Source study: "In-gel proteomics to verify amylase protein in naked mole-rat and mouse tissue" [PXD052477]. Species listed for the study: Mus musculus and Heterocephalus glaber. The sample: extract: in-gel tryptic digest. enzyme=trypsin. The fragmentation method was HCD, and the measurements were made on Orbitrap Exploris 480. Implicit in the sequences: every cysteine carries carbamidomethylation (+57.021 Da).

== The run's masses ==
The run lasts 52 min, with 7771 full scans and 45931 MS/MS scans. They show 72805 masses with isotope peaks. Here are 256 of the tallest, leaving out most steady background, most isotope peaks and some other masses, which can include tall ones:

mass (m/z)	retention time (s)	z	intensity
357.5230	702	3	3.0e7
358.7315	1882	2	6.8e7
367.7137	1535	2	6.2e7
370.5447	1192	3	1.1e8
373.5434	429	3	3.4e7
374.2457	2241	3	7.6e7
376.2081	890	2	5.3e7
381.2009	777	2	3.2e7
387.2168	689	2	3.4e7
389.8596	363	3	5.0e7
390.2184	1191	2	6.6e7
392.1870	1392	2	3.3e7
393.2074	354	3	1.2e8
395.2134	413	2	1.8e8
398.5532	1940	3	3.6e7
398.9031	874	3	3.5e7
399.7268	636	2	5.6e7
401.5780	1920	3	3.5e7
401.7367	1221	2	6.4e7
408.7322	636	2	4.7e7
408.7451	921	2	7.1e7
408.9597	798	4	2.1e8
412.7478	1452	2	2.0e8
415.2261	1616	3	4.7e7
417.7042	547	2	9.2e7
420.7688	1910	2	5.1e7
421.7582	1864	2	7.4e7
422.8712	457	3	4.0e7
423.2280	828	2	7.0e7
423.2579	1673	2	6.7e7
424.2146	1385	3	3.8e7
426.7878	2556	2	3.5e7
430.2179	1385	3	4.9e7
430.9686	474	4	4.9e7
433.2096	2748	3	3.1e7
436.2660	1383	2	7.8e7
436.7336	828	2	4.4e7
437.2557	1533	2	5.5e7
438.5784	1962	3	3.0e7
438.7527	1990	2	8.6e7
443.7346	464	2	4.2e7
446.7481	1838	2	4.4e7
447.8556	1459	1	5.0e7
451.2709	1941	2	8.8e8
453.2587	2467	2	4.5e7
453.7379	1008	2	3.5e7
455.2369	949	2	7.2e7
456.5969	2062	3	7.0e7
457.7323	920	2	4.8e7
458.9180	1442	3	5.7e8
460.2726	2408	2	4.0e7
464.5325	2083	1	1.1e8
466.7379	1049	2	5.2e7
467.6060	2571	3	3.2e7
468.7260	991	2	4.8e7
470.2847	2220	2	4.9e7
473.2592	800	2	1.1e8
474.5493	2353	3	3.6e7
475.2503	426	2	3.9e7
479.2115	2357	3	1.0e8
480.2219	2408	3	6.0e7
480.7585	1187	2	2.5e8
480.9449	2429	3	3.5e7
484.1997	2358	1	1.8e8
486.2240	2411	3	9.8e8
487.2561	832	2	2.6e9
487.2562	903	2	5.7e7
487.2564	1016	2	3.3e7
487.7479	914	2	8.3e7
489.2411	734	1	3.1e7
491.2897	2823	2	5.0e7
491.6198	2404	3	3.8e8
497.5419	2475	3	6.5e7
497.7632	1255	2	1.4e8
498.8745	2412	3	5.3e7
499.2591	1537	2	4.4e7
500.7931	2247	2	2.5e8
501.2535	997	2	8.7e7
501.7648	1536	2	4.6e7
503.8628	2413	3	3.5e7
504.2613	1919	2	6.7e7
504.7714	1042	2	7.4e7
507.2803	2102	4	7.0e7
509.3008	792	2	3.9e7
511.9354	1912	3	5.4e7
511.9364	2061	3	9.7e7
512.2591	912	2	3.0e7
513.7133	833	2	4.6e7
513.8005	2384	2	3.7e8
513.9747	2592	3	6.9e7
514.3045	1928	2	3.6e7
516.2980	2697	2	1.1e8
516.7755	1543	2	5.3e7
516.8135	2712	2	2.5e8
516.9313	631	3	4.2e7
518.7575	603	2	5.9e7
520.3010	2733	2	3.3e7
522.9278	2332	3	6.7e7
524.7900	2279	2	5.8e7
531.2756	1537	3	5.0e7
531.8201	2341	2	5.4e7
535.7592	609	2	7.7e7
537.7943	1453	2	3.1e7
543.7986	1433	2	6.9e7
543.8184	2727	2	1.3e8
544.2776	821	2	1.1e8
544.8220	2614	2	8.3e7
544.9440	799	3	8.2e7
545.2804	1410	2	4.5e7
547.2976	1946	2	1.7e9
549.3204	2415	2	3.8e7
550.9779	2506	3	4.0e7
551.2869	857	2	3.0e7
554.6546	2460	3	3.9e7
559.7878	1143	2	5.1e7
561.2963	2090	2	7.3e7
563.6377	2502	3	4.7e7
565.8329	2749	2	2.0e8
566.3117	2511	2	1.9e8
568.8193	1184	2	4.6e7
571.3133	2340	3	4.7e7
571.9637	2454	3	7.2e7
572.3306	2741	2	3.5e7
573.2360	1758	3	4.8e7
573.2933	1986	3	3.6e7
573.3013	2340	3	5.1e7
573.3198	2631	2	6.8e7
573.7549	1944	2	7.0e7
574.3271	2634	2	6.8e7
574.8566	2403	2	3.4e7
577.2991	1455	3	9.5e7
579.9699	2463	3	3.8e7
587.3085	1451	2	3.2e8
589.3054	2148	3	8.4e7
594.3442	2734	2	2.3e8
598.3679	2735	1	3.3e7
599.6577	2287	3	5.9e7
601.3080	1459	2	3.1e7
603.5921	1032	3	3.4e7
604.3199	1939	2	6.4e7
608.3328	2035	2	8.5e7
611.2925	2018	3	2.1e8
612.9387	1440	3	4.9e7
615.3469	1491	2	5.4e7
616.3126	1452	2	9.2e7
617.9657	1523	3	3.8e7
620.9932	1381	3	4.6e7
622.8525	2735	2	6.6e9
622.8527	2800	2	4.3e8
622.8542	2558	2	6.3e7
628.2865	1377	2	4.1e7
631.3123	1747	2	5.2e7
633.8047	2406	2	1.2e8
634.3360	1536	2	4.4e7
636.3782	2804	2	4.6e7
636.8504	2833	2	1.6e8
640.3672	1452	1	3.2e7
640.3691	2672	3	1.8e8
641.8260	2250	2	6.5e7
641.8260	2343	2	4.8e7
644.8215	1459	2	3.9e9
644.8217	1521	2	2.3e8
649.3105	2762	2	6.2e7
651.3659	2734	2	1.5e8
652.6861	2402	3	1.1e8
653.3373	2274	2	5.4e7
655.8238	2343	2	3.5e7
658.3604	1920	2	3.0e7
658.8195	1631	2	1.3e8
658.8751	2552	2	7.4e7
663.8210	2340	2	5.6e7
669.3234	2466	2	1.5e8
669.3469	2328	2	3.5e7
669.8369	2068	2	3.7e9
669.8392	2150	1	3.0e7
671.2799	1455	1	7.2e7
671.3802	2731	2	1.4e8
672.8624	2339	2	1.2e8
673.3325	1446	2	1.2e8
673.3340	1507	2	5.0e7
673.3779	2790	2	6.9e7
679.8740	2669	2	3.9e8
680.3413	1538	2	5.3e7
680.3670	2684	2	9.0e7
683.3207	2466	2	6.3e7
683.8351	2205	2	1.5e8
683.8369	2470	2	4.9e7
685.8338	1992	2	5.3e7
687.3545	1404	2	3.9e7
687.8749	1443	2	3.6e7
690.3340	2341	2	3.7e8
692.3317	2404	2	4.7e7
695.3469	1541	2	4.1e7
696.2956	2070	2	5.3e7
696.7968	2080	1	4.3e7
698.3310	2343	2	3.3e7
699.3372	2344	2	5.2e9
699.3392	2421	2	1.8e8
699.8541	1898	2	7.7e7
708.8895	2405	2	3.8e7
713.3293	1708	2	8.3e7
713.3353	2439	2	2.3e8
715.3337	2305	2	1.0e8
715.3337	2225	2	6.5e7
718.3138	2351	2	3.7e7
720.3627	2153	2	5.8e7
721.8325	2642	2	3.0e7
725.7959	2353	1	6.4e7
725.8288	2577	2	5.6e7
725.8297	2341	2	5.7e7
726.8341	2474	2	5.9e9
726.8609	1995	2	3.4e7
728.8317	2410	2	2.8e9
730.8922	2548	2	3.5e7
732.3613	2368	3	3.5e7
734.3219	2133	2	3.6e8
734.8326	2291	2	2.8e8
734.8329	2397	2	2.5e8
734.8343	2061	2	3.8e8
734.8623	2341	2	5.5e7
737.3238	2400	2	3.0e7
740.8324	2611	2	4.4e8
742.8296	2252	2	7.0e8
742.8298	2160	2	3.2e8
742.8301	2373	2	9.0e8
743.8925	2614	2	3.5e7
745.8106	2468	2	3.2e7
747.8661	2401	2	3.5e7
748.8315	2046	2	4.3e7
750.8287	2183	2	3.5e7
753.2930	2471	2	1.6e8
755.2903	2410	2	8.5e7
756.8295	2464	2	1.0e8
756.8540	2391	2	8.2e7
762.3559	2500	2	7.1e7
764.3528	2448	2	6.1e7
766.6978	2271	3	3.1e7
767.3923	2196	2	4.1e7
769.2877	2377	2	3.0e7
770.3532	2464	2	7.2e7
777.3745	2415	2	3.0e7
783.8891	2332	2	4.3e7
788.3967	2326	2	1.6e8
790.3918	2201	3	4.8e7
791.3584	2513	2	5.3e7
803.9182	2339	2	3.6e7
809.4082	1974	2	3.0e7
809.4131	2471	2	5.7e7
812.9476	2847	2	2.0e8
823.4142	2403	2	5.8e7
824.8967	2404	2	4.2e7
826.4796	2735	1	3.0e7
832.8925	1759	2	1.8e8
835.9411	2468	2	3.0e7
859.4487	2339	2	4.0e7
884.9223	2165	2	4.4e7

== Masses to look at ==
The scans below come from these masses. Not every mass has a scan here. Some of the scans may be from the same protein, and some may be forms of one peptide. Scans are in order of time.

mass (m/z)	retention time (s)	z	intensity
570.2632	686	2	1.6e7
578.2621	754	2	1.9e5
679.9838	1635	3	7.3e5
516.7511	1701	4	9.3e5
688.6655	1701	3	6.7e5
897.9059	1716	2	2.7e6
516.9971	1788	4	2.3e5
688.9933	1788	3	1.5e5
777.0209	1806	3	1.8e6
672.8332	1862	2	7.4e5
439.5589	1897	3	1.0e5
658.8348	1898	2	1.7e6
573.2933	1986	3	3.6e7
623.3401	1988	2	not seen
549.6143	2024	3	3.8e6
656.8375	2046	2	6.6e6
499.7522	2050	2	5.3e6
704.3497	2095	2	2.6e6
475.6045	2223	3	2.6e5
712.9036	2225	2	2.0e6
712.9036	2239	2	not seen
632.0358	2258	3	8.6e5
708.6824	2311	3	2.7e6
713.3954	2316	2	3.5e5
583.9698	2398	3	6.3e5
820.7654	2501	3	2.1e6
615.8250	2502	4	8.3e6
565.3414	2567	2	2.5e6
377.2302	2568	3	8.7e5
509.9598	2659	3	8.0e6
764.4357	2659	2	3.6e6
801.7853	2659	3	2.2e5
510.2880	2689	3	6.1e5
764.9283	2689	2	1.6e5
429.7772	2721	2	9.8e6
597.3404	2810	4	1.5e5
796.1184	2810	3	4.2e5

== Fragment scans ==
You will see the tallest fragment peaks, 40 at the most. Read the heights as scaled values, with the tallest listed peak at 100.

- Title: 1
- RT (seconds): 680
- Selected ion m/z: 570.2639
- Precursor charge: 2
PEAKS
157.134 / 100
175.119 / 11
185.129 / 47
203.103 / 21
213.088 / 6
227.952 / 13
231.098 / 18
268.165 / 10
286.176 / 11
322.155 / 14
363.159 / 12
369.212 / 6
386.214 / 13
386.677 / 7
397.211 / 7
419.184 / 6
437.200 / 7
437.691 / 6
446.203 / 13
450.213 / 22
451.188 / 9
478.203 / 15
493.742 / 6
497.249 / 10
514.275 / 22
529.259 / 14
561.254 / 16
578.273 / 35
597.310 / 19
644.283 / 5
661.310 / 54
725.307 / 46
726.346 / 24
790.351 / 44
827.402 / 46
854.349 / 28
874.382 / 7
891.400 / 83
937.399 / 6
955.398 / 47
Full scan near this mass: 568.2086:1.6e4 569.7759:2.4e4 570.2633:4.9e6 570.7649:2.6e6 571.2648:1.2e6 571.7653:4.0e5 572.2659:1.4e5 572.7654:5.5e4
Best match: ALTEM[Oxidation]QQM[Oxidation]R (very high, 99%)
From: Fibrinogen alpha chain (Fga, A0AAX6Q9Q5, Heterocephalus glaber)
Annotated peaks: 175.119: y_1, 322.155: y_2, 450.213: y_3, 578.273: y_4, 725.307: y_5, 363.159: y_5++, 854.349: y_6, 955.398: y_7, 478.203: y_7++, 185.129: b_2, 286.176: b_3, 386.214: y_3-CH4SO, 514.275: y_4-CH4SO, 661.310: y_5-CH4SO, 790.351: y_6-CH4SO, 891.400: y_7-CH4SO, 446.203: y_7-CH4SO++, 268.165: b_3-H2O, 397.211: b_4-H2O, 157.134: a_2, 561.254: precursor-H2O++, 203.103: internal TE-CO, 213.088: internal TE-H2O, 231.098: internal TE

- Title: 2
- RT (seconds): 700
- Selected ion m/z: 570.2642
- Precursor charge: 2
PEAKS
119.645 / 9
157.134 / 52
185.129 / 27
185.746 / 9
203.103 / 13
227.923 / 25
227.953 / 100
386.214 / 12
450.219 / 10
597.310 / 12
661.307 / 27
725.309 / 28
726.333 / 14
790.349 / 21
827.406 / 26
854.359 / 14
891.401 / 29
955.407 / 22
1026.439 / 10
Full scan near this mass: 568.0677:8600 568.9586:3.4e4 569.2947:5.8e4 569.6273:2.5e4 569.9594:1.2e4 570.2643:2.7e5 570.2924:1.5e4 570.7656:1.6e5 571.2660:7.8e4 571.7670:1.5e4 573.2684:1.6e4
The same precursor as scan 1 and at about the same time. Recurring here: that scan's b_2, y_3, y_5, y_6 and y_7.
Best match: ALTEM[Oxidation]QQM[Oxidation]R (very high, 99%)
From: Fibrinogen alpha chain (Fga, A0AAX6Q9Q5, Heterocephalus glaber)
Annotated peaks: 450.219: y_3, 725.309: y_5, 854.359: y_6, 955.407: y_7, 185.129: b_2, 157.134: a_2

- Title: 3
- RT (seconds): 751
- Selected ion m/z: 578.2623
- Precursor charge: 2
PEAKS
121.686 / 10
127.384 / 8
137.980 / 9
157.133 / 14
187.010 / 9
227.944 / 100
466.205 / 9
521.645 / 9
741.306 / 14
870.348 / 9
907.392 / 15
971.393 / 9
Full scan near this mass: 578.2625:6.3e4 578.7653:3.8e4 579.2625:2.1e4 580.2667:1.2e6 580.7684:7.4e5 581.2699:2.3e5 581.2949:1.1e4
Compared with scan 2, this peptide measures about 16.00 Da heavier. Shifted by that mass: that scan's y_3 to 466.205, y_5 to 741.306, y_6 to 870.348, y_7 to 971.393.
Best match: ALTEM[Oxidation]QQM[Dioxidation]R (high, 85%); or something else (very low, 15%)
From: Fibrinogen alpha chain (Fga, A0AAX6Q9Q5, Heterocephalus glaber)
Annotated peaks: 466.205: y_3, 741.306: y_5, 870.348: y_6, 971.393: y_7, 907.392: y_7-CH4SO, 157.133: a_2

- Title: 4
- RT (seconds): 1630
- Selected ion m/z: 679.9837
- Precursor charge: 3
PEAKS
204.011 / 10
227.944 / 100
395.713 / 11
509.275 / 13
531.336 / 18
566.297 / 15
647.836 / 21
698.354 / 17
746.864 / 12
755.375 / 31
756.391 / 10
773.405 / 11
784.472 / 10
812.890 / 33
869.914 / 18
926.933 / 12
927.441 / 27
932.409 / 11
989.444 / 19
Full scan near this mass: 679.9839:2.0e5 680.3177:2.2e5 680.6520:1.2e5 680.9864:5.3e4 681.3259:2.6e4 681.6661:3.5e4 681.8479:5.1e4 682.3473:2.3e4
Best match: ANNNDNTYNQVSGDLRSR (very high, 99%)
From: Fibrinogen alpha chain (Fga, A0AAX6Q9Q5, Heterocephalus glaber)
Annotated peaks: 531.336: y_4, 395.713: y_7++, 509.275: y_9++, 566.297: y_10++, 647.836: y_11++, 698.354: y_12++, 755.375: y_13++, 812.890: y_14++, 869.914: y_15++, 926.933: y_16++, 932.409: b_17++, 746.864: y_13-NH3++

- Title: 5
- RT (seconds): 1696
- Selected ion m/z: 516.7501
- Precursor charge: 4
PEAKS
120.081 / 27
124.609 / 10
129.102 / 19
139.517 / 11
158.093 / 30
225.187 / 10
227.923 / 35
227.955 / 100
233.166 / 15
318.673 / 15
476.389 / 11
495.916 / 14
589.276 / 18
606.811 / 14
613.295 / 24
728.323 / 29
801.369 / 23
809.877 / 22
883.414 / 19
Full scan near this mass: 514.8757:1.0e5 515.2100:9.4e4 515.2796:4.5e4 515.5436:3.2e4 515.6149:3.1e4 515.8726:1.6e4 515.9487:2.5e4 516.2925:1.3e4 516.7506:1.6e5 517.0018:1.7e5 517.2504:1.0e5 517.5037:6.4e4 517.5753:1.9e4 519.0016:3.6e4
Best match: NALFDYQKNNKDSSTYR (high, 90%)
From: Fibrinogen alpha chain (Fga, A0AAX6Q9Q5, Heterocephalus glaber)
Annotated peaks: 613.295: y_5, 728.323: y_6, 809.877: y_13++, 883.414: y_14++, 589.276: y_14+++, 801.369: y_13-NH3++, 158.093: a_2, 120.081: F immonium

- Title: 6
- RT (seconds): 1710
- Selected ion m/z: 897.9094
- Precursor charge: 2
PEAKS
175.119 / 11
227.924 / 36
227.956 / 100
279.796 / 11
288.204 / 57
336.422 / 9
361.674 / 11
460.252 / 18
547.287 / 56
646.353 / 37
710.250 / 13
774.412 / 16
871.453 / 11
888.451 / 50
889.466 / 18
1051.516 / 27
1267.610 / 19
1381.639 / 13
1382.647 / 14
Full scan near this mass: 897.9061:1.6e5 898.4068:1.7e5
Best match: ANNNDNTYNQVSGDLR (very high, 99%)
From: Fibrinogen alpha chain (Fga, A0AAX6Q9Q5, Heterocephalus glaber)
Annotated peaks: 175.119: y_1, 288.204: y_2, 460.252: y_4, 547.287: y_5, 646.353: y_6, 774.412: y_7, 888.451: y_8, 1051.516: y_9, 1381.639: y_12, 1382.647: y_12 13C

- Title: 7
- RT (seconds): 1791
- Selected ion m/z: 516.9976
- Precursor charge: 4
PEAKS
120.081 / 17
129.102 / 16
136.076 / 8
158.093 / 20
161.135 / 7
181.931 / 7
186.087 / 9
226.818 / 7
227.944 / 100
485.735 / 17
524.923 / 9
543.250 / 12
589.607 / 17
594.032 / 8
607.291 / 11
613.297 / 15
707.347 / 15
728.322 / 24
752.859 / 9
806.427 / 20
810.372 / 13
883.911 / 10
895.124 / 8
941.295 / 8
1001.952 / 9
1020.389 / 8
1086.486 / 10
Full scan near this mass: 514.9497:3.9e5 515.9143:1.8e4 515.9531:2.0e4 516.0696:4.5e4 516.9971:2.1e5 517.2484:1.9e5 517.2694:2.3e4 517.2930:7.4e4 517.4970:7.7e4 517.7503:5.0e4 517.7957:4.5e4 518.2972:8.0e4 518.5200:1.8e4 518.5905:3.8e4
Compared with scan 5, this peptide measures about 0.99 Da heavier. The peaks in common include that scan's y_5 and y_6. Moved by the same mass, divided by the ion's charge: that scan's y_13++ to 810.372, y_14++ to 883.911, y_14+++ to 589.607.
Best match: NALFDYQKN[Deamidated]NKDSSTYR (high, 85%); or NALFDYQKNN[Deamidated]KDSSTYR (very low, 15%)
The site of the modification is ambiguous.
From: Fibrinogen alpha chain (Fga, A0AAX6Q9Q5, Heterocephalus glaber)
Annotated peaks (top candidate): 613.297: y_5, 728.322: y_6, 485.735: y_8++, 543.250: y_9++, 607.291: y_10++, 752.859: y_12++, 810.372: y_13++, 883.911: y_14++, 589.607: y_14+++, 186.087: b_2, 158.093: a_2, 120.081: F immonium, 136.076: Y immonium

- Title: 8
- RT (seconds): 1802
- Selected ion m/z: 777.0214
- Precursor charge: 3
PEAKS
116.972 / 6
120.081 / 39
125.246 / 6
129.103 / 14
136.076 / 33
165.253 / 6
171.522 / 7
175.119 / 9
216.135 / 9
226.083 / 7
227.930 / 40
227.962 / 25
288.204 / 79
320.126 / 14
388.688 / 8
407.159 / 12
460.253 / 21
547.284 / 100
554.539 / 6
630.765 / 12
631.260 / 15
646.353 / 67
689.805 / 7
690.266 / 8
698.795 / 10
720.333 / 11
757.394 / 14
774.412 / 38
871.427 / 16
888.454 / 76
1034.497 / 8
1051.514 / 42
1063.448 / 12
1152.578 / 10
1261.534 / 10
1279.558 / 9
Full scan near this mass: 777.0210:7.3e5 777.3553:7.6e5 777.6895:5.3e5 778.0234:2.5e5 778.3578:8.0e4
Against scan 6, the neutral mass is about 534.24 Da heavier. Recurring here: that scan's y_1, y_2, y_4, y_5, y_6, y_7, y_8 and y_9.
Best match: GDFSKANNNDNTYNQVSGDLR (very high, 99%)
From: Fibrinogen alpha chain (Fga, A0AAX6Q9Q5, Heterocephalus glaber)
Annotated peaks: 175.119: y_1, 288.204: y_2, 460.253: y_4, 547.284: y_5, 646.353: y_6, 774.412: y_7, 888.454: y_8, 1051.514: y_9, 1152.578: y_10, 320.126: b_3, 407.159: b_4, 720.333: b_7, 1063.448: b_10, 871.427: y_8-NH3, 1034.497: y_9-NH3, 630.765: b_12-H2O++, 631.260: b_12-NH3++, 216.135: internal SK, 120.081: F immonium, 136.076: Y immonium

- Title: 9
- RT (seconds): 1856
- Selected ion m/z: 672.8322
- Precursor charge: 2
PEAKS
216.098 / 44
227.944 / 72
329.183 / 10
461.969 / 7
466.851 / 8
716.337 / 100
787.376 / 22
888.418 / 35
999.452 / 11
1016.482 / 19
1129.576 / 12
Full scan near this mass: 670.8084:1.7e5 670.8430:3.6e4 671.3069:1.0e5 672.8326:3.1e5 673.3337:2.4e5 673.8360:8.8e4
Best match: SQLQTAPPEW[Dioxidation]R (high, 85%); or something else (very low, 15%)
From: Fibrinogen alpha chain (Fga, A0AAX6Q9Q5, Heterocephalus glaber)
Annotated peaks: 716.337: y_5, 787.376: y_6, 888.418: y_7, 1016.482: y_8, 1129.576: y_9, 216.098: b_2, 329.183: b_3, 999.452: y_8-NH3

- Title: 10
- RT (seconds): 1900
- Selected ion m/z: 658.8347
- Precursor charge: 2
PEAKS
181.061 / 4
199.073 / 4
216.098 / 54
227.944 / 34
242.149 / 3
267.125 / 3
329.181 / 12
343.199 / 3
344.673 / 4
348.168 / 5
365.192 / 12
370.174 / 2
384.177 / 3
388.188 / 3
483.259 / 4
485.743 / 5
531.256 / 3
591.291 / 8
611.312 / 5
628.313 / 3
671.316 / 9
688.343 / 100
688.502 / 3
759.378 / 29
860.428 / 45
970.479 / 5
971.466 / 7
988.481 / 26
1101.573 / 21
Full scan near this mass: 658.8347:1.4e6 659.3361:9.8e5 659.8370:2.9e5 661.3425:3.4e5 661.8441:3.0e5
Against scan 9, this peptide measures about 27.99 Da lighter. Recurring here: that scan's b_2 and b_3. Shifted by that mass: that scan's y_5 to 688.343, y_6 to 759.378, y_7 to 860.428, y_8 to 988.481, y_9 to 1101.573.
Best match: SQLQTAPPEW[Trp->Kynurenin]R (high, 90%)
From: Fibrinogen alpha chain (Fga, A0AAX6Q9Q5, Heterocephalus glaber)
Annotated peaks: 365.192: y_2, 591.291: y_4, 688.343: y_5, 344.673: y_5++, 759.378: y_6, 860.428: y_7, 988.481: y_8, 1101.573: y_9, 216.098: b_2, 329.181: b_3, 348.168: y_2-NH3, 671.316: y_5-NH3, 970.479: y_8-H2O, 971.466: y_8-NH3, 485.743: y_8-H2O++, 199.073: b_2-NH3, 611.312: b_6-H2O, 242.149: internal QL, 343.199: internal LQT

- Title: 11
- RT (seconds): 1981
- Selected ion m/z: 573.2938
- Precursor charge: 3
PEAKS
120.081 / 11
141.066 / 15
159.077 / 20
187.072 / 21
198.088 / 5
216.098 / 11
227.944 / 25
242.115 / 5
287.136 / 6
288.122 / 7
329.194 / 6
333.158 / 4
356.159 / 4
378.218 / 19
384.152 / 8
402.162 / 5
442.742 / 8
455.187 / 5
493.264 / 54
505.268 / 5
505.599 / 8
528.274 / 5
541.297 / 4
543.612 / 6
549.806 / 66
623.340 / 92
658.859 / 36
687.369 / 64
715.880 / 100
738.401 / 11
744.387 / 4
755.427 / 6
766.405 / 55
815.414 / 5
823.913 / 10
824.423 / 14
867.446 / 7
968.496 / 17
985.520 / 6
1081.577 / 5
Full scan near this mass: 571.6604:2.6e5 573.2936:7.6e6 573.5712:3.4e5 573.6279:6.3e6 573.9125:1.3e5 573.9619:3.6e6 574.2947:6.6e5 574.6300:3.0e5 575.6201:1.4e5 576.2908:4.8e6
Best match: ADTGGAFLTEGGGVRGPR (very high, 99%)
From: Fibrinogen alpha chain (Fga, A0AAX6Q9Q5, Heterocephalus glaber)
Annotated peaks: 329.194: y_3, 755.427: y_8, 378.218: y_8++, 442.742: y_9++, 985.520: y_10, 493.264: y_10++, 549.806: y_11++, 623.340: y_12++, 658.859: y_13++, 687.369: y_14++, 715.880: y_15++, 766.405: y_16++, 823.913: y_17++, 187.072: b_2, 288.122: b_3, 402.162: b_5, 738.401: y_8-NH3, 867.446: y_9-NH3, 968.496: y_10-NH3, 1081.577: y_11-NH3, 541.297: y_11-NH3++, 384.152: b_5-H2O, 455.187: b_6-H2O, 159.077: a_2, 198.088: internal TGG-H2O, 216.098: internal TGG, 287.136: internal TGGA, 333.158: internal GGAF, 120.081: F immonium

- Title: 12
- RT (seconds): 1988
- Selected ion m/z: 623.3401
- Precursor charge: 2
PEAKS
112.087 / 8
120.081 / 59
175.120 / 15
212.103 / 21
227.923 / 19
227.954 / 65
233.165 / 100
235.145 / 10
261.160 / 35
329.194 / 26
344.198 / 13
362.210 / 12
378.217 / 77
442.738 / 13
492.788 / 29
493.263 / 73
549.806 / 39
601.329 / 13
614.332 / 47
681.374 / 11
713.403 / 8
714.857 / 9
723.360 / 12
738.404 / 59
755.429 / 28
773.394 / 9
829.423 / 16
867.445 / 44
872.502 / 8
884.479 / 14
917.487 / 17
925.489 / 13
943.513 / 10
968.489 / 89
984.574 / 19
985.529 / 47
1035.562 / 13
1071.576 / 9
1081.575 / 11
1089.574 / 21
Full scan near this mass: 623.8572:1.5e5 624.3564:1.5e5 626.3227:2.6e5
Compared with scan 11, the neutral mass is about 472.19 Da lighter. Recurring here: that scan's y_3, y_8, y_8++, y_9++, y_10, y_10++ and y_11++.
Best match: FLTEGGGVRGPR (very high, 99%)
From: Fibrinogen alpha chain (Fga, A0AAX6Q9Q5, Heterocephalus glaber)
Annotated peaks: 175.120: y_1, 329.194: y_3, 755.429: y_8, 378.217: y_8++, 884.479: y_9, 442.738: y_9++, 985.529: y_10, 493.263: y_10++, 549.806: y_11++, 261.160: b_2, 362.210: b_3, 917.487: b_9, 681.374: y_7-NH3, 738.404: y_8-NH3, 867.445: y_9-NH3, 968.489: y_10-NH3, 1081.575: y_11-NH3, 344.198: b_3-H2O, 233.165: a_2, 614.332: precursor-H2O++, 112.087: R-NH3 immonium, 120.081: F immonium

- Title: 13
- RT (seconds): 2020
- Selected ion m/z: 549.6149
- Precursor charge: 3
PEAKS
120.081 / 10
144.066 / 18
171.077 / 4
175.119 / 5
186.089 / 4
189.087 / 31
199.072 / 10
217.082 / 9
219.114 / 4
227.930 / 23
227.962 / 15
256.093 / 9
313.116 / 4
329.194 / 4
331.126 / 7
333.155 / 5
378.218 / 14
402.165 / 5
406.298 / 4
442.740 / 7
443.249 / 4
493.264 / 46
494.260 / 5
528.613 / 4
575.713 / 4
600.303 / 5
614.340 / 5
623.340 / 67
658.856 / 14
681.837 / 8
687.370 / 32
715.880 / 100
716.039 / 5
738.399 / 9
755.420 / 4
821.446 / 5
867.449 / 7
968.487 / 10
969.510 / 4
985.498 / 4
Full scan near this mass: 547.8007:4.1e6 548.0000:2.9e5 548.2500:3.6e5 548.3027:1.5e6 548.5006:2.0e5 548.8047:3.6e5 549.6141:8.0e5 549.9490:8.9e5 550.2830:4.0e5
Relative to scan 11, this peptide measures about 71.04 Da lighter. The peaks in common include that scan's y_3, y_8++, y_9++, y_10++, y_12++, y_13++, y_14++ and y_15++. Shifted by that mass: scan 11's b_3 to 217.082 (b_2 here), b_5 to 331.126 (b_4 here).
Best match: DTGGAFLTEGGGVRGPR (very high, 99%)
From: Fibrinogen alpha chain (Fga, A0AAX6Q9Q5, Heterocephalus glaber)
Annotated peaks: 175.119: y_1, 329.194: y_3, 378.218: y_8++, 442.740: y_9++, 493.264: y_10++, 623.340: y_12++, 658.856: y_13++, 687.370: y_14++, 715.880: y_15++, 217.082: b_2, 331.126: b_4, 402.165: b_5, 738.399: y_8-NH3, 867.449: y_9-NH3, 968.487: y_10-NH3, 614.340: y_12-H2O++, 199.072: b_2-H2O, 256.093: b_3-H2O, 313.116: b_4-H2O, 189.087: a_2, 186.089: internal GGA, 219.114: internal AF, 333.155: internal GGAF, 120.081: F immonium

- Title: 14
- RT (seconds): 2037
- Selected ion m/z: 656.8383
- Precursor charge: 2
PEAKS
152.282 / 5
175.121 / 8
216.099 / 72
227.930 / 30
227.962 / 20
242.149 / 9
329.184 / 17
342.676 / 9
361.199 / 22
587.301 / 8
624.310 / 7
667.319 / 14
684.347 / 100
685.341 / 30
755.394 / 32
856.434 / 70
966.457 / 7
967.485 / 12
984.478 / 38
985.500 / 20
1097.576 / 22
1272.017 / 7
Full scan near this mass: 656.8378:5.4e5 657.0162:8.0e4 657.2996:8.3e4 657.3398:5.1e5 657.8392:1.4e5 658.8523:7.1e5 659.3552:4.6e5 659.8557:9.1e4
Relative to scan 10, the neutral mass is about 3.99 Da lighter. Recurring here: that scan's b_2 and b_3. Moved by the same mass, divided by the ion's charge: scan 10's y_2 to 361.199, y_4 to 587.301, y_5 to 684.347, y_5++ to 342.676, y_6 to 755.394.
Best match: SQLQTAPPEWR (very high, 99%)
From: Fibrinogen alpha chain (Fga, A0AAX6Q9Q5, Heterocephalus glaber)
Annotated peaks: 175.121: y_1, 361.199: y_2, 587.301: y_4, 684.347: y_5, 342.676: y_5++, 755.394: y_6, 856.434: y_7, 984.478: y_8, 1097.576: y_9, 216.099: b_2, 329.184: b_3, 667.319: y_5-NH3, 242.149: internal QL

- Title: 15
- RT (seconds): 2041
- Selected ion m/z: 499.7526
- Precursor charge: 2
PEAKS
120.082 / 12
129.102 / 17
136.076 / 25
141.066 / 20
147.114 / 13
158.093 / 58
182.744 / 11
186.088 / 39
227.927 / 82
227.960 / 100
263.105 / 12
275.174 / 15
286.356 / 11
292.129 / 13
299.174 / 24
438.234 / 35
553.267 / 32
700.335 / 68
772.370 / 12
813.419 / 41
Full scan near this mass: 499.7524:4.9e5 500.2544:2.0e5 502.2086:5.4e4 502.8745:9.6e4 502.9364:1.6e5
Best match: NALFDYQK (very high, 99%)
From: Fibrinogen alpha chain (Fga, A0AAX6Q9Q5, Heterocephalus glaber)
Annotated peaks: 147.114: y_1, 275.174: y_2, 438.234: y_3, 553.267: y_4, 700.335: y_5, 813.419: y_6, 186.088: b_2, 299.174: b_3, 129.102: y_1-H2O, 158.093: a_2, 263.105: internal FD, 292.129: internal YQ, 120.082: F immonium, 136.076: Y immonium

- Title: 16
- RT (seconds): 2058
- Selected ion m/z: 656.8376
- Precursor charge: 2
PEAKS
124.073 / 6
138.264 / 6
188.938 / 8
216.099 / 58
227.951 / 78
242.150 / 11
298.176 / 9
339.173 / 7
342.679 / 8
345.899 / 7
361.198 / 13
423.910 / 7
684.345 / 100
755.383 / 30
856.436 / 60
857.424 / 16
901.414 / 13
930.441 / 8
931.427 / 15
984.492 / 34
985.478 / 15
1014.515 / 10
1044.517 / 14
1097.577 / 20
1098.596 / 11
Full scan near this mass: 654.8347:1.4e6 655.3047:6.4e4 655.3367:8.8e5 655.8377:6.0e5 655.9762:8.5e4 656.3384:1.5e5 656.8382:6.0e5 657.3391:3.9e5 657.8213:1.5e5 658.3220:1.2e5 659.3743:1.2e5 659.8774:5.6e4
Same precursor as scan 14 and at about the same time. Shared peaks include that scan's b_2, y_2, y_5, y_5++, y_6, y_7, y_8 and y_9.
Best match: SQLQTAPPEWR (very high, 99%)
From: Fibrinogen alpha chain (Fga, A0AAX6Q9Q5, Heterocephalus glaber)
Annotated peaks: 361.198: y_2, 684.345: y_5, 342.679: y_5++, 755.383: y_6, 856.436: y_7, 984.492: y_8, 1097.577: y_9, 216.099: b_2, 242.150: internal QL

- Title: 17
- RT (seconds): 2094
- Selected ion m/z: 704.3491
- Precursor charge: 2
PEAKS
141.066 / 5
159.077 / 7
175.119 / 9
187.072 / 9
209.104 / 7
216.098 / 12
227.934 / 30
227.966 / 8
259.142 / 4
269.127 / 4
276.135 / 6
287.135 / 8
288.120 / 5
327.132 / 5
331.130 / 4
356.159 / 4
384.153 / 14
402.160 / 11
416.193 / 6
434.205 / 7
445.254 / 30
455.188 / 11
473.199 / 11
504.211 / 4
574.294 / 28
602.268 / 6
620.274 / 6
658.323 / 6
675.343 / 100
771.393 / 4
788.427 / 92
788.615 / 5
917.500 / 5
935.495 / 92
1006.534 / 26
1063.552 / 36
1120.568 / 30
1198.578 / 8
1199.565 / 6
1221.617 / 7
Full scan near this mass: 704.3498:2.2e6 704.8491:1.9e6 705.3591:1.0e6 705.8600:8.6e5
Against scan 11, the neutral mass is about 310.18 Da lighter. Shared peaks include scan 11's b_2, b_3 and b_5. Moved by the same mass: that scan's y_8 to 445.254 (y_5 here), y_10 to 675.343 (y_7 here).
Best match: ADTGGAFLTEGGGVR (very high, 99%)
From: Fibrinogen alpha chain (Fga, A0AAX6Q9Q5, Heterocephalus glaber)
Annotated peaks: 175.119: y_1, 445.254: y_5, 574.294: y_6, 675.343: y_7, 788.427: y_8, 935.495: y_9, 1006.534: y_10, 1063.552: y_11, 1120.568: y_12, 1221.617: y_13, 187.072: b_2, 288.120: b_3, 402.160: b_5, 473.199: b_6, 620.274: b_7, 658.323: y_7-NH3, 771.393: y_8-NH3, 917.500: y_9-H2O, 327.132: b_4-H2O, 384.153: b_5-H2O, 455.188: b_6-H2O, 602.268: b_7-H2O, 159.077: a_2, 216.098: internal TGG, 276.135: internal GAF, 287.135: internal TGGA

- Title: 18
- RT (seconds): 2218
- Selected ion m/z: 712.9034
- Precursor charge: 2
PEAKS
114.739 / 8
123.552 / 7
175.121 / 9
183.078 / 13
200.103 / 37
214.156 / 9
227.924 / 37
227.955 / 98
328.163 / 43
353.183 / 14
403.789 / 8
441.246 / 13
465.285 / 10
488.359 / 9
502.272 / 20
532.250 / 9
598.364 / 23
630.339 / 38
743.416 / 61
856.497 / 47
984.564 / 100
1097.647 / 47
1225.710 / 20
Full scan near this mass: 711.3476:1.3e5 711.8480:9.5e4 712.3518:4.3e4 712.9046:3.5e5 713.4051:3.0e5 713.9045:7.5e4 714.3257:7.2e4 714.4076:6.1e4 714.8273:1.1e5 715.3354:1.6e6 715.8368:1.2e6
Best match: AQQIQLLQNNVR (very high, 99%)
From: Fibrinogen alpha chain (Fga, A0AAX6Q9Q5, Heterocephalus glaber)
Annotated peaks: 175.121: y_1, 502.272: y_4, 630.339: y_5, 743.416: y_6, 856.497: y_7, 984.564: y_8, 1097.647: y_9, 1225.710: y_10, 200.103: b_2, 328.163: b_3, 441.246: b_4, 183.078: b_2-NH3

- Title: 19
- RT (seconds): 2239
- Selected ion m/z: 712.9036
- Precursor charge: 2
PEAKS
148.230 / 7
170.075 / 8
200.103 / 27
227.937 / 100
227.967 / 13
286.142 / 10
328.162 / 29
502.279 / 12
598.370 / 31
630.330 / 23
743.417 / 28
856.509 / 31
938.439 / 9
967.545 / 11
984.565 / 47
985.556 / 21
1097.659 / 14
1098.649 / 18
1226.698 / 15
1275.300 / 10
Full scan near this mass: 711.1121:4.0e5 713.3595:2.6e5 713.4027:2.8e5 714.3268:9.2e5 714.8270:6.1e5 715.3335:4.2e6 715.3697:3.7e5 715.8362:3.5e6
The same precursor as scan 18 and at about the same time. Shared peaks include scan 18's b_2, b_3, y_4, y_5, y_6, y_7, y_8 and y_9.
Best match: AQQIQLLQNNVR (very high, 99%)
From: Fibrinogen alpha chain (Fga, A0AAX6Q9Q5, Heterocephalus glaber)
Annotated peaks: 502.279: y_4, 630.330: y_5, 743.417: y_6, 856.509: y_7, 984.565: y_8, 1097.659: y_9, 200.103: b_2, 328.162: b_3, 967.545: y_8-NH3

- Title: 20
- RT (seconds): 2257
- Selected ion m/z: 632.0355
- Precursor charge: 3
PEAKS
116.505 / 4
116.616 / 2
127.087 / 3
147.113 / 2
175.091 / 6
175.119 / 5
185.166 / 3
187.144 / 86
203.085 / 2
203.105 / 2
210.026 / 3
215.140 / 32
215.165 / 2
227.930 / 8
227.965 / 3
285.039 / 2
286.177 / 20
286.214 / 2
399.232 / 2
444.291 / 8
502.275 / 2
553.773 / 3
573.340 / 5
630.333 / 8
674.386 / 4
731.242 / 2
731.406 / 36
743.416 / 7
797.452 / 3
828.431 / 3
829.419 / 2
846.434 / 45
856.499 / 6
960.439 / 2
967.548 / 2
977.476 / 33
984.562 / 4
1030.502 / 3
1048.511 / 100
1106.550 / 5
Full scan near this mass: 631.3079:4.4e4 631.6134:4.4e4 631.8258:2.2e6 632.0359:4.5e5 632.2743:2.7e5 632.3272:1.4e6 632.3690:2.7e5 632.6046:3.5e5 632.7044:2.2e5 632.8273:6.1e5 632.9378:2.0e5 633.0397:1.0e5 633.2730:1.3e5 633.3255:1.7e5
Compared with scan 19, this peptide measures about 469.29 Da heavier. The peaks in common include scan 19's y_4, y_5, y_6, y_7 and y_8. Moved by the same mass: scan 19's b_3 to 797.452 (b_7 here).
Best match: VIEKAQQIQLLQNNVR (high, 90%)
From: Fibrinogen alpha chain (Fga, A0AAX6Q9Q5, Heterocephalus glaber)
Annotated peaks: 175.119: y_1, 502.275: y_4, 630.333: y_5, 743.416: y_6, 856.499: y_7, 984.562: y_8, 797.452: b_7, 399.232: b_7++, 185.166: a_2

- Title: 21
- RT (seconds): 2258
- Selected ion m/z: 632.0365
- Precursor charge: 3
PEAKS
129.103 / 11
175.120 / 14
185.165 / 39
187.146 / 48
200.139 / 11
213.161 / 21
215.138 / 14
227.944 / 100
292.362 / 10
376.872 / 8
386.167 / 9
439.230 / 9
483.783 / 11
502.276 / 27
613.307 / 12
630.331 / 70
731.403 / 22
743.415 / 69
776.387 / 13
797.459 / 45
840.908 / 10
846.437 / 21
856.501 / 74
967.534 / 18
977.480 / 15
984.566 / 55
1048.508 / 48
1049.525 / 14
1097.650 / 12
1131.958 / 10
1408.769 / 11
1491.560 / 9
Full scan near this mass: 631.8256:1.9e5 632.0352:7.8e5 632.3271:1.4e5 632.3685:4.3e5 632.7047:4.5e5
The same precursor as scan 20 and at about the same time. Recurring here: scan 20's b_7, y_1, y_4, y_5, y_6, y_7 and y_8.
Best match: VIEKAQQIQLLQNNVR (very high, 99%)
From: Fibrinogen alpha chain (Fga, A0AAX6Q9Q5, Heterocephalus glaber)
Annotated peaks: 175.120: y_1, 502.276: y_4, 630.331: y_5, 743.415: y_6, 856.501: y_7, 984.566: y_8, 1097.650: y_9, 213.161: b_2, 797.459: b_7, 613.307: y_5-NH3, 967.534: y_8-NH3, 185.165: a_2, 200.139: internal KA

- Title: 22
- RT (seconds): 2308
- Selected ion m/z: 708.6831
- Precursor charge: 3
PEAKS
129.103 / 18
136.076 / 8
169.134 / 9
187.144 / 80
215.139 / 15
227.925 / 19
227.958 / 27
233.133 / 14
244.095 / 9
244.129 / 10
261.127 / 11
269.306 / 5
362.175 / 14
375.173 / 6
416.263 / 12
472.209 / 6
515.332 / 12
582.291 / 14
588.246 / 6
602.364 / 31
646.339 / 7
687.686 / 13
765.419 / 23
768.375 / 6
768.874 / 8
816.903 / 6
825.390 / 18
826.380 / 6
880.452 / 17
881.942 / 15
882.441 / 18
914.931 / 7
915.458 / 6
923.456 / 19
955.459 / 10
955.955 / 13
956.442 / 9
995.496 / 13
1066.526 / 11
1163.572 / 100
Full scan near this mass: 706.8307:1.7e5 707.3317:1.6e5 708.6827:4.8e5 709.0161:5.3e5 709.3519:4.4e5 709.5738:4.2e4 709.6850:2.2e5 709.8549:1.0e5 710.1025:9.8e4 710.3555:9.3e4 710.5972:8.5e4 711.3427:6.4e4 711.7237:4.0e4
Best match: TLM[Oxidation]LNEDKPADDYSVLQR (very high, 99%)
From: Sarcalumenin (Srl, A0AAX6RUY3, Heterocephalus glaber)
Annotated peaks: 416.263: y_3, 515.332: y_4, 602.364: y_5, 765.419: y_6, 880.452: y_7, 995.496: y_8, 1066.526: y_9, 1163.572: y_10, 582.291: y_10++, 646.339: y_11++, 768.375: y_13++, 825.390: y_14++, 881.942: y_15++, 955.459: y_16++, 215.139: b_2, 362.175: b_3, 923.456: y_16-CH4SO++, 187.144: a_2, 233.133: internal LM[Oxidation]-CO, 244.095: internal NE, 244.129: internal DK, 261.127: internal LM[Oxidation], 375.173: internal M[Oxidation]LN, 472.209: internal LNED, 136.076: Y immonium, 768.874: y_13++ 13C, 882.441: y_15++ 13C, 955.955: y_16++ 13C

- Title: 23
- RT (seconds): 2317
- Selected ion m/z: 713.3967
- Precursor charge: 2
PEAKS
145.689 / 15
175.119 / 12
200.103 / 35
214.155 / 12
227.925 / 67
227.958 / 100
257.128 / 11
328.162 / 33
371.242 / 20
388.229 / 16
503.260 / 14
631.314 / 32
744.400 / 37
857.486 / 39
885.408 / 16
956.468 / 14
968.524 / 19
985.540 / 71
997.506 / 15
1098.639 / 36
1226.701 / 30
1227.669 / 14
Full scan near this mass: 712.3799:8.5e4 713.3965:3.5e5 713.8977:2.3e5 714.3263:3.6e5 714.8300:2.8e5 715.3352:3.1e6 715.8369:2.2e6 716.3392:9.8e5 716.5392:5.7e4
Relative to scan 19, the neutral mass is about 0.99 Da heavier. Recurring here: that scan's b_2 and b_3. Moved by the same mass: that scan's y_4 to 503.260, y_5 to 631.314, y_6 to 744.400, y_7 to 857.486, y_8 to 985.540.
Best match: AQQIQLLQN[Deamidated]NVR (high, 95%)
From: Fibrinogen alpha chain (Fga, A0AAX6Q9Q5, Heterocephalus glaber)
Annotated peaks: 175.119: y_1, 388.229: y_3, 503.260: y_4, 631.314: y_5, 744.400: y_6, 857.486: y_7, 985.540: y_8, 1098.639: y_9, 1226.701: y_10, 200.103: b_2, 328.162: b_3, 968.524: y_8-NH3

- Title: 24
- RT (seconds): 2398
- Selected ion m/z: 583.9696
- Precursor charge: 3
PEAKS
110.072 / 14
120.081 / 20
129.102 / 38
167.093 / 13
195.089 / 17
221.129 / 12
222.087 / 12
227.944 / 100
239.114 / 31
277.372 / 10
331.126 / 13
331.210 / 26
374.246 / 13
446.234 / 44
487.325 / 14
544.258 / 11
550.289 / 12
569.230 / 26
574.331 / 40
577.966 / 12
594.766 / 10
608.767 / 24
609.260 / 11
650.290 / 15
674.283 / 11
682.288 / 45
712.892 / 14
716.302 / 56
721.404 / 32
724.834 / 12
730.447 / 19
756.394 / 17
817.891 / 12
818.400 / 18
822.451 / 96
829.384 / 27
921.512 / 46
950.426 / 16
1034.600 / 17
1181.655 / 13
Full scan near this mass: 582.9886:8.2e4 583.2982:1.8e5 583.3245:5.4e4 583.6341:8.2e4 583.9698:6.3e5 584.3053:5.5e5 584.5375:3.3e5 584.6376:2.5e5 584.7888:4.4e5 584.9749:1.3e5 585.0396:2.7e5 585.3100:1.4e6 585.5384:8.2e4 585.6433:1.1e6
Best match: THSDQFLVTFKDVGR (very high, 99%)
From: ATP synthase subunit gamma (GW7_14036, G5AXV6, Heterocephalus glaber)
Annotated peaks: 331.210: y_3, 446.234: y_4, 574.331: y_5, 721.404: y_6, 822.451: y_7, 921.512: y_8, 1034.600: y_9, 1181.655: y_10, 712.892: y_12++, 756.394: y_13++, 550.289: y_14+++, 239.114: b_2, 569.230: b_5, 716.302: b_6, 829.384: b_7, 577.966: precursor-H2O+++, 331.126: internal SDQ, 110.072: H immonium, 120.081: F immonium

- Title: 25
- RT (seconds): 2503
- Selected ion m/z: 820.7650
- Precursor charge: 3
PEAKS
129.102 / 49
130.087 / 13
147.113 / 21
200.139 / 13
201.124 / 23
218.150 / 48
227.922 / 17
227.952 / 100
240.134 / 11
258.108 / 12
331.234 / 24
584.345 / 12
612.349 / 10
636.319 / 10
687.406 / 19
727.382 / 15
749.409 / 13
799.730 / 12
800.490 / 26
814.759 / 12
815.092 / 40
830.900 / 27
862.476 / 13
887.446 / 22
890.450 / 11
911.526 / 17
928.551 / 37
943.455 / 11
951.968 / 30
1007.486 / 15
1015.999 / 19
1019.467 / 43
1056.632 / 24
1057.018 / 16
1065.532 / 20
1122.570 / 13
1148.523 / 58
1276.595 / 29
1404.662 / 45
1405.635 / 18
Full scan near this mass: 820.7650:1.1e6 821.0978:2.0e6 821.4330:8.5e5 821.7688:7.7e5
Best match: EVNLRDYEEQQKQLEQVIAK (very high, 99%)
From: Fibrinogen alpha chain (Fga, A0AAX6Q9Q5, Heterocephalus glaber)
Annotated peaks: 147.113: y_1, 218.150: y_2, 331.234: y_3, 687.406: y_6, 800.490: y_7, 928.551: y_8, 1056.632: y_9, 612.349: b_5, 727.382: b_6, 890.450: b_7, 1148.523: b_9, 1276.595: b_10, 1404.662: b_11, 830.900: b_13++, 887.446: b_14++, 951.968: b_15++, 1015.999: b_16++, 1065.532: b_17++, 129.102: y_1-H2O, 130.087: y_1-NH3, 200.139: y_2-H2O, 911.526: y_8-NH3, 584.345: y_10-NH3++, 943.455: b_15-NH3++, 1007.486: b_16-NH3++, 1057.018: b_17-NH3++, 201.124: a_2, 814.759: precursor-H2O+++, 815.092: precursor-NH3+++, 258.108: internal EQ

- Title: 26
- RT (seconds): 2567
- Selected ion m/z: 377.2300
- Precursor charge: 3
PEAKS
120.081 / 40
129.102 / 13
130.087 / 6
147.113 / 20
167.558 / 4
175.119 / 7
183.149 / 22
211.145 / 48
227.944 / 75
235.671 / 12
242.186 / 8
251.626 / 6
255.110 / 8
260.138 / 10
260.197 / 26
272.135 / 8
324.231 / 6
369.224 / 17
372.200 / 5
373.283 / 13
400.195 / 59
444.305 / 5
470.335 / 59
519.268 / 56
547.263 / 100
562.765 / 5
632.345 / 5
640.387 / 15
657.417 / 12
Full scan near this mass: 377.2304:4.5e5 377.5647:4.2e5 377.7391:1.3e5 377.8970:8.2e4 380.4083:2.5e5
Best match: DRQFLPLIK (very high, 99%)
From: Fibrinogen alpha chain (Fga, A0AAX6Q9Q5, Heterocephalus glaber)
Annotated peaks: 147.113: y_1, 260.197: y_2, 373.283: y_3, 470.335: y_4, 235.671: y_4++, 272.135: b_2, 400.195: b_3, 547.263: b_4, 129.102: y_1-H2O, 130.087: y_1-NH3, 242.186: y_2-H2O, 255.110: b_2-NH3, 372.200: a_3, 519.268: a_4, 183.149: internal LP-CO, 211.145: internal LP, 324.231: internal LPL, 120.081: F immonium

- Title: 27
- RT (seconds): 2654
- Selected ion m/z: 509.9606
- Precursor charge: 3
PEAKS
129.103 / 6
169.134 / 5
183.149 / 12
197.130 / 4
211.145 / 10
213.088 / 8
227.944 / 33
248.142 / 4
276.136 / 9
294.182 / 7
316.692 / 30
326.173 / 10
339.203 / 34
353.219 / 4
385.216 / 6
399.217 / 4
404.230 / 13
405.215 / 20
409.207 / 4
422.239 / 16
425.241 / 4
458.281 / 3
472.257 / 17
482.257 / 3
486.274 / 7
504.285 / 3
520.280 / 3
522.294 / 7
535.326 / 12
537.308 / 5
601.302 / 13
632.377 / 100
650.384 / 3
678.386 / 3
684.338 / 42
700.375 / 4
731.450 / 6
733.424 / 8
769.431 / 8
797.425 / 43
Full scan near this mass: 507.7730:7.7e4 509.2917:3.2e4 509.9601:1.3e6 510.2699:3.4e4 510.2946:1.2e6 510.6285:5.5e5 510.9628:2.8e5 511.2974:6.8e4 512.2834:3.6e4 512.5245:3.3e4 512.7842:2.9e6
Best match: M[Oxidation]KPVPDLVPIQFK (very high, 99%)
From: Fibrinogen alpha chain (Fga, A0AAX6Q9Q5, Heterocephalus glaber)
Annotated peaks: 294.182: y_2, 422.239: y_3, 535.326: y_4, 632.377: y_5, 316.692: y_5++, 731.450: y_6, 276.136: b_2, 472.257: b_4, 684.338: b_6, 797.425: b_7, 399.217: b_7++, 129.103: y_1-H2O, 404.230: y_3-H2O, 405.215: y_3-NH3, 733.424: b_7-CH4SO, 248.142: a_2, 769.431: a_7, 504.285: precursor-NH3+++, 169.134: internal PV-CO, 183.149: internal PI-CO, 197.130: internal PV, 211.145: internal PI, 213.088: internal PD, 326.173: internal PDL, 339.203: internal PIQ, 409.207: internal PVPD, 425.241: internal VPDL, 486.274: internal PIQF, 522.294: internal PVPDL

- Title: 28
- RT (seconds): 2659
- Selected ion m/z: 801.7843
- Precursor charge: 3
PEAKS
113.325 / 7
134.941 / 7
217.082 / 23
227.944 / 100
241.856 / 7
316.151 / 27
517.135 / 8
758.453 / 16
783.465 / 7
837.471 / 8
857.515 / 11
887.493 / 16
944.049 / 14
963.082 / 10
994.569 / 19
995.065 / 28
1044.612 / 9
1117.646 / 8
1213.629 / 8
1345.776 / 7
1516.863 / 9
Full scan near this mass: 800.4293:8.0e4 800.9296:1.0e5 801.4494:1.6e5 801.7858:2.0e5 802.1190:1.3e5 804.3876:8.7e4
Best match: SEVVTLTAAGKEVM[Oxidation]LVGIGDKIR picked at isotope +1 (high, 90%)
From: ATP synthase subunit gamma (GW7_14036, G5AXV6, Heterocephalus glaber)
Annotated peaks: 758.453: y_7, 857.515: y_8, 1117.646: y_10, 1345.776: y_12, 887.493: y_17++, 944.049: y_18++, 994.569: y_19++, 217.082: b_2, 316.151: b_3, 995.065: y_19++ 13C

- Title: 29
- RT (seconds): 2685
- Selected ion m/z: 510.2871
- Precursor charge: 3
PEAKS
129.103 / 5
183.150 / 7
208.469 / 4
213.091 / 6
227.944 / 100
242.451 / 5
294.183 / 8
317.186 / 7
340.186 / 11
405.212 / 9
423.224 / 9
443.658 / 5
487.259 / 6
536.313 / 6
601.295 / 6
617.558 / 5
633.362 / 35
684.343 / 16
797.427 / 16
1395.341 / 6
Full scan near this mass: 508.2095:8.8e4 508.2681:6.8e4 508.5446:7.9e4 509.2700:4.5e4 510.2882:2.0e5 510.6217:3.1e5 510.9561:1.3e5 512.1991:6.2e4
Compared with scan 27, the neutral mass is about 0.98 Da heavier. Shared peaks include that scan's b_6, b_7 and y_2. Shifted by that mass, divided by the ion's charge: scan 27's y_3 to 423.224, y_4 to 536.313, y_5 to 633.362, y_5++ to 317.186.
Best match: M[Oxidation]KPVPDLVPIQ[Deamidated]FK (high, 90%)
From: Fibrinogen alpha chain (Fga, A0AAX6Q9Q5, Heterocephalus glaber)
Annotated peaks: 294.183: y_2, 423.224: y_3, 536.313: y_4, 633.362: y_5, 317.186: y_5++, 684.343: b_6, 797.427: b_7, 129.103: y_1-H2O, 487.259: internal PIQ[Deamidated]F

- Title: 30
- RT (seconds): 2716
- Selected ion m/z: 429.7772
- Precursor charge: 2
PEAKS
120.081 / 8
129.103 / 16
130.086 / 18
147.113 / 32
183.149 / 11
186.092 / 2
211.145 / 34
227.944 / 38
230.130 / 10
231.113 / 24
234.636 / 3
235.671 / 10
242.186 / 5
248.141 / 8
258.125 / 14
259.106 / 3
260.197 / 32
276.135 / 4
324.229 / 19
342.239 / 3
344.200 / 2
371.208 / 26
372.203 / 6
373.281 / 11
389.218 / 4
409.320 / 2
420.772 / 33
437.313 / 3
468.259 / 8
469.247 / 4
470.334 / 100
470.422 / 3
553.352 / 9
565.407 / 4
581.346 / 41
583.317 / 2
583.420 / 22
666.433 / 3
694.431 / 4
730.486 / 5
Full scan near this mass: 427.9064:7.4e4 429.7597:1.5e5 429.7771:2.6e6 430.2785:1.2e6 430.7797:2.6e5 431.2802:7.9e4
Compared with scan 26, this peptide measures about 271.13 Da lighter. The peaks in common include scan 26's y_1, y_2, y_3, y_4 and y_4++. Shifted by that mass: scan 26's b_4 to 276.135 (b_2 here).
Best match: QFLPLIK (very high, 99%)
From: Fibrinogen alpha chain (Fga, A0AAX6Q9Q5, Heterocephalus glaber)
Annotated peaks: 147.113: y_1, 260.197: y_2, 373.281: y_3, 470.334: y_4, 235.671: y_4++, 583.420: y_5, 730.486: y_6, 276.135: b_2, 389.218: b_3, 129.103: y_1-H2O, 130.086: y_1-NH3, 242.186: y_2-H2O, 258.125: b_2-H2O, 259.106: b_2-NH3, 371.208: b_3-H2O, 468.259: b_4-H2O, 469.247: b_4-NH3, 581.346: b_5-H2O, 694.431: b_6-H2O, 248.141: a_2, 420.772: precursor-H2O++, 183.149: internal LP-CO, 211.145: internal LP, 324.229: internal LPL, 437.313: internal LPLI, 120.081: F immonium

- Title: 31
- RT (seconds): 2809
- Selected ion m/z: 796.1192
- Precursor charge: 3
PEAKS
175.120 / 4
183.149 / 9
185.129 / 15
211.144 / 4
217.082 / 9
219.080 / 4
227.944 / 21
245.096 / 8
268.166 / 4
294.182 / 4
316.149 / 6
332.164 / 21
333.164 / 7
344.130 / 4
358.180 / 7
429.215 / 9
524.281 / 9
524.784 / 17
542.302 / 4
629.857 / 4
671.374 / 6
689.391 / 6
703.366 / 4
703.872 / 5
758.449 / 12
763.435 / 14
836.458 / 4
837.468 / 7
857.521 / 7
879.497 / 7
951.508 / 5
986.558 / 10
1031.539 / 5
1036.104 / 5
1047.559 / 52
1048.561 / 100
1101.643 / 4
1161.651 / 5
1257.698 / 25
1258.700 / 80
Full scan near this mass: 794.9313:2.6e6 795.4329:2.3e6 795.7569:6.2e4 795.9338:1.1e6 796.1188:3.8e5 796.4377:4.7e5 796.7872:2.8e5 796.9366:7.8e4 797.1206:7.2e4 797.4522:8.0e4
Best match: SEVVTLTAAGKEVMLVGIGDKIR (high, 90%)
From: ATP synthase subunit gamma (GW7_14036, G5AXV6, Heterocephalus glaber)
Annotated peaks: 175.120: y_1, 758.449: y_7, 857.521: y_8, 1101.643: y_10, 879.497: y_17++, 986.558: y_19++, 1036.104: y_20++, 217.082: b_2, 316.149: b_3
Further peaks fit a co-eluting peptide: IAM[Oxidation]PLPNFSSLNLR/2 at m/z 794.93, with 185.129: b_2, 332.164: b_3, 429.215: b_4, 542.302: b_5, 689.391: y_6, 836.458: y_7, 1047.559: y_9, 1257.698: y_11

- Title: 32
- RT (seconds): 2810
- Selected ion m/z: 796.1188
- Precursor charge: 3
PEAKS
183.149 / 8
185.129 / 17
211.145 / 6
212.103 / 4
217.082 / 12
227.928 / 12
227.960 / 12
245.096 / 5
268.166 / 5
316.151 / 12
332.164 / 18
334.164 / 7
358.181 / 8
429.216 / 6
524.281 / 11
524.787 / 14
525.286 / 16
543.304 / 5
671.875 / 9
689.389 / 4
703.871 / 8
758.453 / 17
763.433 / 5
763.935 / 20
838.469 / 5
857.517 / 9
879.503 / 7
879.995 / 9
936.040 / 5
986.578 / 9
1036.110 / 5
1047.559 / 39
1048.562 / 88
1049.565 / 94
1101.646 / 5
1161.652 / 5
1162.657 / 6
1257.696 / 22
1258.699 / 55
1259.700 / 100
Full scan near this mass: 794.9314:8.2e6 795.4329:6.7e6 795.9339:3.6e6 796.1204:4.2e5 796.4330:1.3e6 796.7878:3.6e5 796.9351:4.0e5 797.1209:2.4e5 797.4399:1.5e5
The same precursor as scan 31 and at about the same time. Shared peaks include that scan's b_2, b_3, y_7, y_8, y_10, y_17++, y_19++ and y_20++.
Best match: SEVVTLTAAGKEVMLVGIGDKIR (high, 90%)
From: ATP synthase subunit gamma (GW7_14036, G5AXV6, Heterocephalus glaber)
Annotated peaks: 758.453: y_7, 857.517: y_8, 1101.646: y_10, 879.503: y_17++, 936.040: y_18++, 986.578: y_19++, 1036.110: y_20++, 217.082: b_2, 316.151: b_3
Further peaks fit a co-eluting peptide: IAM[Oxidation]PLPNFSSLNLR/2 at m/z 794.93, with 185.129: b_2, 332.164: b_3, 429.216: b_4, 1047.559: y_9, 1257.696: y_11

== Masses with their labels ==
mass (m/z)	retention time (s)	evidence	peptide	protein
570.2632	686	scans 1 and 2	ALTEM[Oxidation]QQM[Oxidation]R	Fga
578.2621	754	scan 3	ALTEM[Oxidation]QQM[Dioxidation]R	Fga
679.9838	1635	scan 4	ANNNDNTYNQVSGDLRSR	Fga
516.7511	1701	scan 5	NALFDYQKNNKDSSTYR	Fga
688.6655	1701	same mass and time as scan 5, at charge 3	NALFDYQKNNKDSSTYR	Fga
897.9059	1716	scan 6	ANNNDNTYNQVSGDLR	Fga
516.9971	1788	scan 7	NALFDYQKN[Deamidated]NKDSSTYR (site uncertain)	Fga
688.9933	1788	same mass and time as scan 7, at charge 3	NALFDYQKN[Deamidated]NKDSSTYR (site uncertain)	Fga
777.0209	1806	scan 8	GDFSKANNNDNTYNQVSGDLR	Fga
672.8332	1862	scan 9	SQLQTAPPEW[Dioxidation]R	Fga
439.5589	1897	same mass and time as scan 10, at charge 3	SQLQTAPPEW[Trp->Kynurenin]R	Fga
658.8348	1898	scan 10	SQLQTAPPEW[Trp->Kynurenin]R	Fga
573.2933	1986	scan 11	ADTGGAFLTEGGGVRGPR	Fga
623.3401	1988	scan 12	FLTEGGGVRGPR	Fga
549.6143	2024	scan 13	DTGGAFLTEGGGVRGPR	Fga
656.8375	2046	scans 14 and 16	SQLQTAPPEWR	Fga
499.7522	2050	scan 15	NALFDYQK	Fga
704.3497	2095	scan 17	ADTGGAFLTEGGGVR	Fga
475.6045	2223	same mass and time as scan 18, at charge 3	AQQIQLLQNNVR	Fga
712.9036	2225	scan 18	AQQIQLLQNNVR	Fga
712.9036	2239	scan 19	AQQIQLLQNNVR	Fga
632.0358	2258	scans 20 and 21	VIEKAQQIQLLQNNVR	Fga
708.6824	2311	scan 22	TLM[Oxidation]LNEDKPADDYSVLQR	Srl
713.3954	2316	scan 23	AQQIQLLQN[Deamidated]NVR	Fga
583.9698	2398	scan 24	THSDQFLVTFKDVGR	ATP synthase subunit gamma (G5AXV6)
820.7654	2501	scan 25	EVNLRDYEEQQKQLEQVIAK	Fga
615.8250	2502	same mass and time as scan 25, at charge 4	EVNLRDYEEQQKQLEQVIAK	Fga
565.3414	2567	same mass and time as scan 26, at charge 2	DRQFLPLIK	Fga
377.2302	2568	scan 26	DRQFLPLIK	Fga
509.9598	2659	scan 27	M[Oxidation]KPVPDLVPIQFK	Fga
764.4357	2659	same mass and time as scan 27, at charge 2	M[Oxidation]KPVPDLVPIQFK	Fga
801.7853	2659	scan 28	SEVVTLTAAGKEVM[Oxidation]LVGIGDKIR picked at isotope +1	ATP synthase subunit gamma (G5AXV6)
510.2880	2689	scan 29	M[Oxidation]KPVPDLVPIQ[Deamidated]FK	Fga
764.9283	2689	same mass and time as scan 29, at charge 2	M[Oxidation]KPVPDLVPIQ[Deamidated]FK	Fga
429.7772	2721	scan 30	QFLPLIK	Fga
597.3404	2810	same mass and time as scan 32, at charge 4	SEVVTLTAAGKEVMLVGIGDKIR	ATP synthase subunit gamma (G5AXV6)
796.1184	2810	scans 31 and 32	SEVVTLTAAGKEVMLVGIGDKIR	ATP synthase subunit gamma (G5AXV6)

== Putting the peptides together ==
- Scans 1, 2, 3, 4, 5, 6, 7, 8, 9, 10, 11, 12, 13, 14, 15, 16, 17, 18, 19, 20, 21, 23, 25, 26, 27, 29 and 30: 17 peptides of Fibrinogen alpha chain (Fga, A0AAX6Q9Q5, Heterocephalus glaber). These scans cover residues 20-37, 89-105, 113-135, 143-158, 189-208 and 215-256 of its 816 residues.
- Scans 24, 28, 31 and 32: 2 peptides of ATP synthase subunit gamma (GW7_14036, G5AXV6, Heterocephalus glaber). These scans cover residues 116-138 and 144-158 of its 303 residues.